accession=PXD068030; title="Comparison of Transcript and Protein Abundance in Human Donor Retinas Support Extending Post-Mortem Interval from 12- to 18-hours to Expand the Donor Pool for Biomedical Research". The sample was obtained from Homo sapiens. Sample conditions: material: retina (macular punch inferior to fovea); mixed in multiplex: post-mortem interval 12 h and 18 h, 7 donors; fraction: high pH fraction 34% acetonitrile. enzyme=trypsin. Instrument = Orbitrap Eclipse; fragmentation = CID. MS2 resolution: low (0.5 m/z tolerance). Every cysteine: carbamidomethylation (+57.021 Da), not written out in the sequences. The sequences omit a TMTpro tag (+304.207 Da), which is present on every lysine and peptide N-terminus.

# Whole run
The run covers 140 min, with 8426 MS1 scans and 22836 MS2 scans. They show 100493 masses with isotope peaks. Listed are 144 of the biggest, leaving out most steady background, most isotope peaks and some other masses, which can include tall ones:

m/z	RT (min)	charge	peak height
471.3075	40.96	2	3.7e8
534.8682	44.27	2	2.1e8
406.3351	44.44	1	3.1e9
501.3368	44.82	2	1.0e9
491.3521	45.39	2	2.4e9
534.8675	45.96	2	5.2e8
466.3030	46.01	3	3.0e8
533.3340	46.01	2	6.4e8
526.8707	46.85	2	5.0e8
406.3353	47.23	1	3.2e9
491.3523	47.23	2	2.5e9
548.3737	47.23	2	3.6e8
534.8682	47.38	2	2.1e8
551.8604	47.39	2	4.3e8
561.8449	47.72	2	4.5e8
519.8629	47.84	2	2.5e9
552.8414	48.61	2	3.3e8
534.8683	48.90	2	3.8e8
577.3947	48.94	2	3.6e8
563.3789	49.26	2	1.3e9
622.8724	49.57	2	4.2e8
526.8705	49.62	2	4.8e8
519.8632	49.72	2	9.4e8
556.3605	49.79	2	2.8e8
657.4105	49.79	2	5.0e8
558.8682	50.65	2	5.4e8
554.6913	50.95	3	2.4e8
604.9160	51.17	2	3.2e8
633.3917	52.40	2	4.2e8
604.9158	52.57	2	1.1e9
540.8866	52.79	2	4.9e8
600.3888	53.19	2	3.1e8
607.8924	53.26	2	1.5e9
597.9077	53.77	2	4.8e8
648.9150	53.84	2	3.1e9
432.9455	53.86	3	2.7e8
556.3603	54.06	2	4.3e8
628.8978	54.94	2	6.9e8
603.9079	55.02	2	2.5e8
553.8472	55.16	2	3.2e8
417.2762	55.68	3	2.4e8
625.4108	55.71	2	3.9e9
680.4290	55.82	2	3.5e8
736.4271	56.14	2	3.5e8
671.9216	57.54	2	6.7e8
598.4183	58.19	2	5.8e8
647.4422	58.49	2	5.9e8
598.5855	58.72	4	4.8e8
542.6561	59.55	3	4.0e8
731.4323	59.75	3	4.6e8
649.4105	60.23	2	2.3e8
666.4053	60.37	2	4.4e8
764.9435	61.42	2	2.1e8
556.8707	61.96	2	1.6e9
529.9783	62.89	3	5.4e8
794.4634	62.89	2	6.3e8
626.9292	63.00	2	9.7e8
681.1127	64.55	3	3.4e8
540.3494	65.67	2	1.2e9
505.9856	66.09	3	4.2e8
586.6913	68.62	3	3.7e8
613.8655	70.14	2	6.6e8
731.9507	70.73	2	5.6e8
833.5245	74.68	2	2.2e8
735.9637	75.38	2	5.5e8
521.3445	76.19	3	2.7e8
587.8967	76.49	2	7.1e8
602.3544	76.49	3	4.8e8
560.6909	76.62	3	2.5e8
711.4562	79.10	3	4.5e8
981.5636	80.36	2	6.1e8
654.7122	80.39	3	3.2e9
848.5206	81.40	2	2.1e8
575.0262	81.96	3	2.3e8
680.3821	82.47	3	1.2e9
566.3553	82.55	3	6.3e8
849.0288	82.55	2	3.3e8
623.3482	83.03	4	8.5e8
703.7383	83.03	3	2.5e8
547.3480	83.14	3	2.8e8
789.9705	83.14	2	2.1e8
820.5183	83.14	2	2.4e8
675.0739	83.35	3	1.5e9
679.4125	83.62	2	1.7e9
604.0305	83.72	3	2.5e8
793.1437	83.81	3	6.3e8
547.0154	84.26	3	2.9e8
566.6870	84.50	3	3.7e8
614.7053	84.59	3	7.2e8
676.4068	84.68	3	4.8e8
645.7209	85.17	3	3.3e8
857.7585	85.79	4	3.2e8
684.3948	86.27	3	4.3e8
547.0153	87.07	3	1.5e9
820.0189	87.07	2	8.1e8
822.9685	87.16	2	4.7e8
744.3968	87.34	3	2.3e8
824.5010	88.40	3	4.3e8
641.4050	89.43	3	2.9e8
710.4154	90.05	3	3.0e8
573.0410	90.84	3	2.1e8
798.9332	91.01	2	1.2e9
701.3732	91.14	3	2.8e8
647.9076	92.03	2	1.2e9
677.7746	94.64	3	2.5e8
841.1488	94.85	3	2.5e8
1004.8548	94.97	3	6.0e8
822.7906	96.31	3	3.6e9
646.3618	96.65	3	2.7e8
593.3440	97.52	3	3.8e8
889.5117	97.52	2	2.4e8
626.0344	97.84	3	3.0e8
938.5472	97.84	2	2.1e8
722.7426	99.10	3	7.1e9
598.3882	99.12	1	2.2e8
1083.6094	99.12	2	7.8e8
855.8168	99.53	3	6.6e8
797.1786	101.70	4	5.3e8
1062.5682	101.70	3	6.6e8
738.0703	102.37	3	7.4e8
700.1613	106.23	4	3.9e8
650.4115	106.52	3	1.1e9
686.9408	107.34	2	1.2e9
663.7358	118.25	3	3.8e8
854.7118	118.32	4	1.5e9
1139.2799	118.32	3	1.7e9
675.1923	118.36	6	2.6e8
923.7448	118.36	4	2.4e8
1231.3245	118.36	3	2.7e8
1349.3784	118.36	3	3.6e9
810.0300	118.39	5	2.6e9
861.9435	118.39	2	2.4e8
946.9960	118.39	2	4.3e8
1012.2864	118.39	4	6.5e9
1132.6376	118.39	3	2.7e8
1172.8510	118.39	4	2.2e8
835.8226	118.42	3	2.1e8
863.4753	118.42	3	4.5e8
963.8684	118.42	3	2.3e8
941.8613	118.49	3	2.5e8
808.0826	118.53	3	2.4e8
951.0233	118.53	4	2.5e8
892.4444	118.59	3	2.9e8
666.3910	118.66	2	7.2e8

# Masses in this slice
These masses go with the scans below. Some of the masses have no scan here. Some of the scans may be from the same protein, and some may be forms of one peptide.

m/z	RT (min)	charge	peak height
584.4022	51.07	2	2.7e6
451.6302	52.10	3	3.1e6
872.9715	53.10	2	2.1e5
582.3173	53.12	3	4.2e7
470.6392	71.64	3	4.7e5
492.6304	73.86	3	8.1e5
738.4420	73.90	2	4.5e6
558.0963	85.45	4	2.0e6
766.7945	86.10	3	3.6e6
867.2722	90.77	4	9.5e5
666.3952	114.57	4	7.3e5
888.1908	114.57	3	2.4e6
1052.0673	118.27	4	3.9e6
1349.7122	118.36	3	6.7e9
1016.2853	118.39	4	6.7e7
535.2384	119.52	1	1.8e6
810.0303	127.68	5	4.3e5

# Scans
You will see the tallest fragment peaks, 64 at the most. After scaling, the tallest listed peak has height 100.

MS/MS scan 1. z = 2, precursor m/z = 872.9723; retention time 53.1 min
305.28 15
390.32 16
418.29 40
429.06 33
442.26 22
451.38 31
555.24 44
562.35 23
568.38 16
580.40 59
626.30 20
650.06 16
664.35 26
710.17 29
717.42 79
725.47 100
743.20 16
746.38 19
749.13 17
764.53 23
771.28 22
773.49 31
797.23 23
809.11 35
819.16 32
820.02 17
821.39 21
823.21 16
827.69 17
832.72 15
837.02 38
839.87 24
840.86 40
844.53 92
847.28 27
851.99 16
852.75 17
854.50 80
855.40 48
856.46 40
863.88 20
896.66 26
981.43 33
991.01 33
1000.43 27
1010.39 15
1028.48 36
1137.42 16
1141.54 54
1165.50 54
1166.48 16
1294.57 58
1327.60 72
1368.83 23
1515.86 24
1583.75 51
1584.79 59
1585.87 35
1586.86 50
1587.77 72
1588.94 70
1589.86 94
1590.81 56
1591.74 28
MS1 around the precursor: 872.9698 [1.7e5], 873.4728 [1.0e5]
Best candidate: LWCTYHEK
Match probability: 99%
Peak annotations: 451.38 = y1 | 580.40 = y2 | 717.42 = y3 | 981.43 = y5 | 1141.54 = y6 | 1327.60 = y7 | 664.35 = y7^2 | 418.29 = b1 | 764.53 = b3 | 1028.48 = b5 | 1165.50 = b6 | 1294.57 = b7 | 746.38 = b3-H2O | 1010.39 = b5-H2O | 390.32 = a1 | 562.35 = y2-H2O or y6-H2O^2 | 863.88 = precursor-H2O^2 | 1166.48 = b6 iso1

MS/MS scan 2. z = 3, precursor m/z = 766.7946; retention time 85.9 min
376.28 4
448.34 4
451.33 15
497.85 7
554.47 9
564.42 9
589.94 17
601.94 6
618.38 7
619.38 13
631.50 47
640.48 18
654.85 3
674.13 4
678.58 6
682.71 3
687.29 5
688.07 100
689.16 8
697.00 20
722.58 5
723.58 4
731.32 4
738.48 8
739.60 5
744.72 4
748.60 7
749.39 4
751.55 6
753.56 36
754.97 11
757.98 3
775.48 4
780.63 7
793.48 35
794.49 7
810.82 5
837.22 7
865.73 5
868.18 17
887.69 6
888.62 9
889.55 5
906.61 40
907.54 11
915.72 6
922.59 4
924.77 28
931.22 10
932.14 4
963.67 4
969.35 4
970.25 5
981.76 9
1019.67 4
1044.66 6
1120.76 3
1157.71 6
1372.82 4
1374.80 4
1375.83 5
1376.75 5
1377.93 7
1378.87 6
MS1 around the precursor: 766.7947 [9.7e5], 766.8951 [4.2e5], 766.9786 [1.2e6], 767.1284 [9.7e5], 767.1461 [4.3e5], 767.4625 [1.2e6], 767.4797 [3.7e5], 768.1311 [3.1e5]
Best candidate: AIGPHDVLATLLN[Deamidated]NLK
Match probability: 85%
Lower-ranked matches: AIGPHDVLATLLNN[Deamidated]LK (10%)
Peak annotations under the best match: 451.33 = y1 | 564.42 = y2 | 678.58 = y3 | 793.48 = y4 | 906.61 = y5 | 1019.67 = y6 | 1120.76 = y7 | 376.28 = b1 | 780.63 = b5 | 448.34 = b6^2 | 497.85 = b7^2 | 554.47 = b8^2 | 589.94 = b9^2 | 640.48 = b10^2 | 697.00 = b11^2 | 753.56 = b12^2 | 924.77 = b15^2 | 775.48 = y4-H2O | 888.62 = y5-H2O | 631.50 = b10-H2O^2 | 1374.80 = b11-H2O | 688.07 = b11-H2O^2 | 868.18 = b14^2 or y13-H2O^2 | 794.49 = y4 iso1 | 907.54 = y5 iso1

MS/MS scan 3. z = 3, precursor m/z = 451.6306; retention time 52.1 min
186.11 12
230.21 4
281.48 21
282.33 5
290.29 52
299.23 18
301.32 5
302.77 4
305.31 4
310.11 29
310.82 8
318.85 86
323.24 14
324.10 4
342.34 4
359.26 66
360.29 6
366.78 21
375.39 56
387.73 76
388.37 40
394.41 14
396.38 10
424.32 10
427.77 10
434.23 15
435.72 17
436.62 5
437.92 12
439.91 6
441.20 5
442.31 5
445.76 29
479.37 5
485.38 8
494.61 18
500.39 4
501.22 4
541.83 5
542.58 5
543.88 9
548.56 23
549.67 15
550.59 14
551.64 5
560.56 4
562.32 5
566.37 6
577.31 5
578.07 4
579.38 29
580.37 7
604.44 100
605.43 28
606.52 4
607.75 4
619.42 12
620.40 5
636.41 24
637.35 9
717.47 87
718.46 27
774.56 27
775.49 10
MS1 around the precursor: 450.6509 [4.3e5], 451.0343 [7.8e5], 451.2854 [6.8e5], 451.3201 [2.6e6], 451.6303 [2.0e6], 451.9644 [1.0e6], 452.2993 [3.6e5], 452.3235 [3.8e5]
Best candidate: SLVLGQK
Match probability: 90%
Peak annotations: 579.38 = y2 | 290.29 = y2^2 | 636.41 = y3 | 318.85 = y3^2 | 375.39 = y4^2 | 604.44 = b3 | 717.47 = b4 | 359.26 = b4^2 | 774.56 = b5 | 387.73 = b5^2 | 562.32 = y2-NH3 | 619.42 = y3-NH3 | 445.76 = precursor-H2O^3 | 580.37 = y2 iso1 | 605.43 = b3 iso1 | 620.40 = y3-NH3 iso1 | 637.35 = y3 iso1 | 718.46 = b4 iso1 | 775.49 = b5 iso1

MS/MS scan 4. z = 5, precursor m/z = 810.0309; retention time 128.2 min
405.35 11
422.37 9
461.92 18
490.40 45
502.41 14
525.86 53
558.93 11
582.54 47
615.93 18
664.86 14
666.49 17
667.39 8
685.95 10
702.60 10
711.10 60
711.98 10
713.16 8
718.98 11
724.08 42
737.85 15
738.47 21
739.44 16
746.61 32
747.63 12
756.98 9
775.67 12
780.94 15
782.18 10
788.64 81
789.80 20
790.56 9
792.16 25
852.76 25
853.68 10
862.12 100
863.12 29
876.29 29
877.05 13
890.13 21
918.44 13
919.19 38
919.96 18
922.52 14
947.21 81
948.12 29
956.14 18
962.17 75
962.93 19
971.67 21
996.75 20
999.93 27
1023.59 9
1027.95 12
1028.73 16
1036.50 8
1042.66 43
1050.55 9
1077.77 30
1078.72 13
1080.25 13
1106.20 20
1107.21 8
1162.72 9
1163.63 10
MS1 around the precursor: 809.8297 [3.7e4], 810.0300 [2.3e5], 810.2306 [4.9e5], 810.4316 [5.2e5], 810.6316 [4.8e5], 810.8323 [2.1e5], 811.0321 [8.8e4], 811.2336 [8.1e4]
Best candidate: FQSAAIGALQEASEAYLVGLFEDTNLCAIHAK
Match probability: 99%
Peak annotations: 502.41 = y6^2 | 666.49 = y9^2 | 724.08 = y10^2 | 788.64 = y11^2 | 862.12 = y12^2 | 947.21 = y14^2 | 996.75 = y15^2 | 919.19 = y22^3 | 962.17 = y23^3 | 1042.66 = y26^3 | 738.47 = b4 | 922.52 = b6 | 490.40 = b7^2 | 1050.55 = b8 | 1163.63 = b9 | 582.54 = b9^2 | 711.10 = b11^2 | 746.61 = b12^2 | 971.67 = b16^2 | 1027.95 = b17^2 | 1077.77 = b18^2 | 1106.20 = b19^2 | 1162.72 = b20^2

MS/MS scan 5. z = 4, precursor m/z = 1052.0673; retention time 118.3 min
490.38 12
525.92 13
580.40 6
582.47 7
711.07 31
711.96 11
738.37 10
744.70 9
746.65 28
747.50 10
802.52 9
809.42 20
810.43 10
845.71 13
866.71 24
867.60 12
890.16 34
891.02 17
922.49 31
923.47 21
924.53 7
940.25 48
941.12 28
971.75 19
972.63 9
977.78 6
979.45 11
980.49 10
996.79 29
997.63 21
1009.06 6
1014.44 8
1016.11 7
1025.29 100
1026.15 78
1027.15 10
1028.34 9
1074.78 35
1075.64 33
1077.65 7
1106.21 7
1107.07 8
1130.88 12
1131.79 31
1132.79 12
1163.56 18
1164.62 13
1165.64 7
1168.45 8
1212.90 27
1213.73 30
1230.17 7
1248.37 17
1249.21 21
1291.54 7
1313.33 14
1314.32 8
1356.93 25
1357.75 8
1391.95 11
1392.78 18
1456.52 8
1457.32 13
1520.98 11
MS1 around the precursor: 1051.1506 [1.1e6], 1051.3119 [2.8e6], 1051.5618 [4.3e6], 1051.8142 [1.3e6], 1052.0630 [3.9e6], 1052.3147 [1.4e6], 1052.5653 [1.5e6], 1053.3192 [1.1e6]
Best candidate: FQSAAIGALQEASEAYLVGLFEDTNLCAIHAKR as its M+3 isotope
Match probability: 80%
Lower-ranked matches: FQSAAIGALQEASEAYLVGLFEDTN[Deamidated]LCAIHAKR as its M+2 isotope (15%)
Peak annotations under the best match: 744.70 = y10^2 | 866.71 = y12^2 | 940.25 = y13^2 | 996.79 = y14^2 | 1025.29 = y15^2 | 1074.78 = y16^2 | 1212.90 = y18^2 | 1248.37 = y19^2 | 1391.95 = y22^2 | 738.37 = b4 | 809.42 = b5 | 922.49 = b6 | 979.45 = b7 | 525.92 = b8^2 | 1163.56 = b9 | 582.47 = b9^2 | 890.16 = b15^2 | 971.75 = b16^2 | 1077.65 = b18^2 | 1106.21 = b19^2 | 1392.78 = a11 | 711.07 = b11^2 or y16-H2O^3 | 810.43 = b5 iso1 | 923.47 = b6 iso1 | 1164.62 = b9 iso1

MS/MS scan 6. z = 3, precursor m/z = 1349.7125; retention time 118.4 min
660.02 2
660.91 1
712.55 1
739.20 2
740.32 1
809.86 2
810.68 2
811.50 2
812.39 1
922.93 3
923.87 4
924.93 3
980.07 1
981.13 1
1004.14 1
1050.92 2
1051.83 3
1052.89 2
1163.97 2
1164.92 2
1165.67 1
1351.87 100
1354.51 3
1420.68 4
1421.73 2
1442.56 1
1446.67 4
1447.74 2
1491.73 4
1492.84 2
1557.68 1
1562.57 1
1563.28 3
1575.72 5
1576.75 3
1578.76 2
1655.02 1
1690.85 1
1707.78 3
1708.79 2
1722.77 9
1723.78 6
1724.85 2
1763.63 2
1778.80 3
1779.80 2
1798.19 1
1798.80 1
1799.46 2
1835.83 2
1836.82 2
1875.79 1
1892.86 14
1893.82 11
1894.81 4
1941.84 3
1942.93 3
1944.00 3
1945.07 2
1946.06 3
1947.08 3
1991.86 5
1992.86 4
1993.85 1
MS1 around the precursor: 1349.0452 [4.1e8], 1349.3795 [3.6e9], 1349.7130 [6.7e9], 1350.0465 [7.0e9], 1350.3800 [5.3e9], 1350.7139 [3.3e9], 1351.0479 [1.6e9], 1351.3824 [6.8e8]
Best candidate: FQSAAIGALQEASEAYLVGLFEDTNLCAIHAK as its M+1 isotope
Match probability: 55%
Lower-ranked matches: FQ[Deamidated]SAAIGALQEASEAYLVGLFEDTNLCAIHAK (10%); FQSAAIGALQ[Deamidated]EASEAYLVGLFEDTNLCAIHAK (5%)
Peak annotations under the best match: 1446.67 = y10 | 1575.72 = y11 | 1722.77 = y12 | 1835.83 = y13 | 1892.86 = y14 | 1991.86 = y15 | 1420.68 = b11 | 1491.73 = b12 | 1578.76 = b13 | 1707.78 = b14 | 1778.80 = b15 | 1941.84 = b16 | 1421.73 = b11 iso1 | 1447.74 = y10 iso1 | 1492.84 = b12 iso1 | 1576.75 = y11 iso1 | 1708.79 = b14 iso1 | 1723.78 = y12 iso1 | 1779.80 = b15 iso1 | 1836.82 = y13 iso1 | 1893.82 = y14 iso1 | 1942.93 = b16 iso1 | 1992.86 = y15 iso1

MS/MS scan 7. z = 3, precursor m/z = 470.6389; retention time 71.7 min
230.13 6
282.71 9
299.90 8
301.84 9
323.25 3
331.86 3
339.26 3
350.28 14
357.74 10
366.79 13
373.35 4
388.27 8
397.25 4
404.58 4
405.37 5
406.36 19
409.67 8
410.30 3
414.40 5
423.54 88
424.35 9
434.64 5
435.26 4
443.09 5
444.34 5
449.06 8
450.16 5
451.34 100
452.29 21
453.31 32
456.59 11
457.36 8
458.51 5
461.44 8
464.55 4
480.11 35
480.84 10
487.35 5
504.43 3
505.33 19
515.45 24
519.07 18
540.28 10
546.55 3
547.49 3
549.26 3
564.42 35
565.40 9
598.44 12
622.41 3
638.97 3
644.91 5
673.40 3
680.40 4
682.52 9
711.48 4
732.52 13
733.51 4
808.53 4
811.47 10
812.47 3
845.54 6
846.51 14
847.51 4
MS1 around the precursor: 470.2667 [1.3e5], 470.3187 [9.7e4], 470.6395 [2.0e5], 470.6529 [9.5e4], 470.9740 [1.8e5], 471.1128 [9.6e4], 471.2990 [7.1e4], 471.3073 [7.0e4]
Best candidate: TVNNLLK
Match probability: 75%
Peak annotations: 451.34 = y1 | 564.42 = y2 | 282.71 = y2^2 | 453.31 = y5^2 | 406.36 = b1 | 505.33 = b2 | 846.51 = b5 | 423.54 = b5^2 | 480.11 = b6^2 | 487.35 = b2-H2O | 452.29 = y1 iso1 | 565.40 = y2 iso1 | 847.51 = b5 iso1

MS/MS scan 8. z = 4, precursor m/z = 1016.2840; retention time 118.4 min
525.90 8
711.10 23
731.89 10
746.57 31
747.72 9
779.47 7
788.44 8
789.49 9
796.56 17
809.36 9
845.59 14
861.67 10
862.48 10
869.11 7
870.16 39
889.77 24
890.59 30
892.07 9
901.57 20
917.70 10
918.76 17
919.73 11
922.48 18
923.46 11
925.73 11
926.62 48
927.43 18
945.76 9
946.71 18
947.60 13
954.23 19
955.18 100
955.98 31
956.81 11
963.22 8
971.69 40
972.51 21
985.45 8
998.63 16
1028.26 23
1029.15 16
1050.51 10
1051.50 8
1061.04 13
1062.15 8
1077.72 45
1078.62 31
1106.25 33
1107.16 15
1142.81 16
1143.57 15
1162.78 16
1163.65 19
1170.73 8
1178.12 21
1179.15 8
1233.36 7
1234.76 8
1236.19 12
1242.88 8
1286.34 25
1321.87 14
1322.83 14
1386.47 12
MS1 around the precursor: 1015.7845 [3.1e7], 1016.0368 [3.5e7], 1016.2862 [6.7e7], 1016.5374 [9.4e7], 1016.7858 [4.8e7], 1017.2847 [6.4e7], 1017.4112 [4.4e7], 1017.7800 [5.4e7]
Relative to scan 4, the neutral mass is about 15.99 Da heavier. Shared peaks include scan 4's b8, b9, b12^2, b16^2, b17^2, b18^2, b19^2 and b20^2. Shifted by that mass, divided by the ion's charge: scan 4's y10^2 to 731.89, y11^2 to 796.56, y12^2 to 870.16, y14^2 to 955.18.
Best candidate: FQSAAIGALQEASEAYLVGLFEDTNLCAIH[Oxidation]AK
Match probability: 70%
Peak annotations: 788.44 = y4 | 731.89 = y10^2 | 796.56 = y11^2 | 870.16 = y12^2 | 926.62 = y13^2 | 955.18 = y14^2 | 1061.04 = y16^2 | 1142.81 = y17^2 | 1178.12 = y18^2 | 1242.88 = y19^2 | 1286.34 = y20^2 | 1321.87 = y21^2 | 1386.47 = y22^2 | 809.36 = b5 | 922.48 = b6 | 1050.51 = b8 | 1163.65 = b9 | 746.57 = b12^2 | 971.69 = b16^2 | 1028.26 = b17^2 | 1077.72 = b18^2 | 1106.25 = b19^2 | 1162.78 = b20^2 | 1236.19 = b21^2 | 923.46 = b6 iso1 | 1051.50 = b8 iso1

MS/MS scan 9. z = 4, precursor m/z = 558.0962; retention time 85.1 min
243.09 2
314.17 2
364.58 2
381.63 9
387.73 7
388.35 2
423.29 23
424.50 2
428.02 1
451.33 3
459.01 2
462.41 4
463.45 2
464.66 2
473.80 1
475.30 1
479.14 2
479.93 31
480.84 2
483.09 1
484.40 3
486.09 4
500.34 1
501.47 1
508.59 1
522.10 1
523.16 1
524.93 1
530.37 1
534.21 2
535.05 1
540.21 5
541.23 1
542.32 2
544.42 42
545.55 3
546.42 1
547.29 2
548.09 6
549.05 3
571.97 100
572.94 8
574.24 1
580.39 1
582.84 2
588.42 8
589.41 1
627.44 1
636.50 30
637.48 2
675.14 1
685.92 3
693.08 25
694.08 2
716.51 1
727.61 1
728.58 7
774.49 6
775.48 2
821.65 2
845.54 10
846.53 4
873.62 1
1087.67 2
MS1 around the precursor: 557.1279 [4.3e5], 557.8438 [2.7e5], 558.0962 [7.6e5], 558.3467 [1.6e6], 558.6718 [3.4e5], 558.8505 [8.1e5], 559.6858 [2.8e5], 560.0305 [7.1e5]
Best candidate: GLLWALEPEKPLVR
Match probability: 99%
Peak annotations: 484.40 = y4 | 459.01 = y5^2 | 571.97 = y7^2 | 381.63 = y7^3 | 636.50 = y8^2 | 693.08 = y9^2 | 728.58 = y10^2 | 588.42 = b3 | 774.49 = b4 | 845.54 = b5 | 423.29 = b5^2 | 544.42 = b7^2 | 479.93 = b6^2 or y10-H2O^3 | 589.41 = b3 iso1 | 775.48 = b4 iso1 | 846.53 = b5 iso1

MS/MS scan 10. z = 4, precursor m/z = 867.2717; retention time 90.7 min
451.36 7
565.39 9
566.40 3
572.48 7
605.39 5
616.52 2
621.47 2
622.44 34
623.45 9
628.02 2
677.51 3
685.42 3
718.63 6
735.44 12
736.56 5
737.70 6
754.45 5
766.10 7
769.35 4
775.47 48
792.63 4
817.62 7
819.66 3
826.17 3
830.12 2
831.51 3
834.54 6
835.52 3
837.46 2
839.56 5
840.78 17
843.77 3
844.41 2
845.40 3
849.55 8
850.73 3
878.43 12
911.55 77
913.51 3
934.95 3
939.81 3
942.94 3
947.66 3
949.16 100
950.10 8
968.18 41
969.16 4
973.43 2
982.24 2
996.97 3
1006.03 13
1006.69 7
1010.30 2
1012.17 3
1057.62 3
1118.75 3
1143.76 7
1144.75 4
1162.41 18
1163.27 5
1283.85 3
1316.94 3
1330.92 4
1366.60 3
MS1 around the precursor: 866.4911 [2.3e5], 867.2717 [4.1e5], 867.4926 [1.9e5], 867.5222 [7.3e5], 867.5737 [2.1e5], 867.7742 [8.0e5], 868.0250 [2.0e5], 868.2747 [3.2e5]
Best candidate: N[Deamidated]ELHNLLDKPQLQGIPVLVLGNK
Match probability: 50%
Lower-ranked matches: NELHN[Deamidated]LLDKPQLQGIPVLVLGNK (45%)
Peak annotations under the best match: 451.36 = y1 | 565.39 = y2 | 622.44 = y3 | 735.44 = y4 | 834.54 = y5 | 947.66 = y6 | 1143.76 = y8 | 913.51 = b5 | 1162.41 = b15^2 | 775.47 = b15^3 | 840.78 = b17^3 | 1316.94 = b18^2 | 878.43 = b18^3 | 911.55 = b19^3 | 949.16 = b20^3 | 968.18 = b21^3 | 1006.03 = b22^3 | 605.39 = y3-NH3 | 566.40 = y2 iso1 | 623.45 = y3 iso1 | 736.56 = y4 iso1 | 835.52 = y5 iso1 | 1144.75 = y8 iso1

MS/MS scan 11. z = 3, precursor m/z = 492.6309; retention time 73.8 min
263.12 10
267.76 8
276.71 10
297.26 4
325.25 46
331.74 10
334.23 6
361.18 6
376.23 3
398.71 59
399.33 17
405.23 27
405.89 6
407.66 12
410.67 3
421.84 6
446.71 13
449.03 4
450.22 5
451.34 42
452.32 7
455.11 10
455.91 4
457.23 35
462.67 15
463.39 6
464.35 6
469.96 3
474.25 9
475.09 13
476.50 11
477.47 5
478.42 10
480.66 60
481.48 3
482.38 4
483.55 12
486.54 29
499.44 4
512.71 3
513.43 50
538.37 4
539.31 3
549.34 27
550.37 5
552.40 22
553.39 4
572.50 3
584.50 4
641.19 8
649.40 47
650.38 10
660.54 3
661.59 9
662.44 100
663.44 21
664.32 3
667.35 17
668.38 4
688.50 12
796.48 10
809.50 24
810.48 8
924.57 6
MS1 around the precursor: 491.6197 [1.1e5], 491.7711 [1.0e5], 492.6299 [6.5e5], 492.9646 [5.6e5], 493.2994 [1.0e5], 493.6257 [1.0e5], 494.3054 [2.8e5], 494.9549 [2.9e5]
Best candidate: M[Oxidation]TPYLVK
Match probability: 85%
Lower-ranked matches: PFLFDTK (5%)
Peak annotations under the best match: 451.34 = y1 | 462.67 = y5^2 | 407.66 = b4^2

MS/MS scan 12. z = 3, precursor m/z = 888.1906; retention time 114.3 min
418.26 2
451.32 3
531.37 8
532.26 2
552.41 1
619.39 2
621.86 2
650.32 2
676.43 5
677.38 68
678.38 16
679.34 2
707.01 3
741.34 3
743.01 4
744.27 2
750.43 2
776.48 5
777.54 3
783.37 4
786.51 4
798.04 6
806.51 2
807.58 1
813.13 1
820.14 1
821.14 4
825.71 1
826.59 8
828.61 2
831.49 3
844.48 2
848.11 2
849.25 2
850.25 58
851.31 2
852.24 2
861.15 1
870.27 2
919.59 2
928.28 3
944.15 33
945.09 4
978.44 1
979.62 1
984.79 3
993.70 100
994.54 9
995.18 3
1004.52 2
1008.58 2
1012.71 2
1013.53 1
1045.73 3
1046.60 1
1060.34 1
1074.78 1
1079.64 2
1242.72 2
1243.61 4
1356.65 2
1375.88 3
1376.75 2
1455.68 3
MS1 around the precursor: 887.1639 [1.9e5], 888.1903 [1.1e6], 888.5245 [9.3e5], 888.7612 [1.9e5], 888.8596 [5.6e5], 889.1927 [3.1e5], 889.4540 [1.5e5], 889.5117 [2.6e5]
Best candidate: ILPPGLLAYLESSDLVPEK
Match probability: 99%
Peak annotations: 451.32 = y1 | 677.38 = y3 | 776.48 = y4 | 531.37 = b2 | 621.86 = b9^2 | 743.01 = b11^2 | 786.51 = b12^2 | 944.15 = b15^2 | 993.70 = b16^2 | 821.14 = b13-H2O^2 | 984.79 = b16-H2O^2 | 532.26 = b2 iso1 | 678.38 = y3 iso1

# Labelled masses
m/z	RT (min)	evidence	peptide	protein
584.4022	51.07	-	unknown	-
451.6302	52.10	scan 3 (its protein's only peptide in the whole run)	SLVLGQK	MACROH2A2 (rests on one peptide)
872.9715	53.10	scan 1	LWCTYHEK	AKR1B1
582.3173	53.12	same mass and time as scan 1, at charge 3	LWCTYHEK	AKR1B1
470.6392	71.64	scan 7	TVNNLLK (uncertain)	-
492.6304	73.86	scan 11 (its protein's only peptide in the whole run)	M[Oxidation]TPYLVK	PER2 (rests on one peptide)
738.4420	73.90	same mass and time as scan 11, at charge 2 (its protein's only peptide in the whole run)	M[Oxidation]TPYLVK	PER2 (rests on one peptide)
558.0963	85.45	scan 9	GLLWALEPEKPLVR	ACOT1 (or a close relative)
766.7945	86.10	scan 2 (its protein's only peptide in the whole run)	AIGPHDVLATLLN[Deamidated]NLK (site uncertain)	SF3B1 (rests on one peptide)
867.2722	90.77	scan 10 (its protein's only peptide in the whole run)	N[Deamidated]ELHNLLDKPQLQGIPVLVLGNK (site uncertain)	ARL8A (or a close relative) (rests on one peptide)
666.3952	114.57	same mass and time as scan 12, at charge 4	ILPPGLLAYLESSDLVPEK	DNAJC13
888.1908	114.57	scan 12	ILPPGLLAYLESSDLVPEK	DNAJC13
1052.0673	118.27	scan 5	FQSAAIGALQEASEAYLVGLFEDTNLCAIHAKR as its M+3 isotope (uncertain)	H3-3A
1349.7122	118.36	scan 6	FQSAAIGALQEASEAYLVGLFEDTNLCAIHAK as its M+1 isotope (uncertain)	H3-3A, if the peptide is right
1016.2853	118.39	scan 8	FQSAAIGALQEASEAYLVGLFEDTNLCAIH[Oxidation]AK (uncertain)	H3-3A, if the peptide is right
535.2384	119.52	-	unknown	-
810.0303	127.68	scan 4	FQSAAIGALQEASEAYLVGLFEDTNLCAIHAK	H3-3A

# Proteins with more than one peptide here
- Scans 4 and 5: 2 peptides of Histone H3.3 (H3-3A, P84243). These scans cover residues 85-117 of its 136 residues. Scans 6 and 8 may belong here too.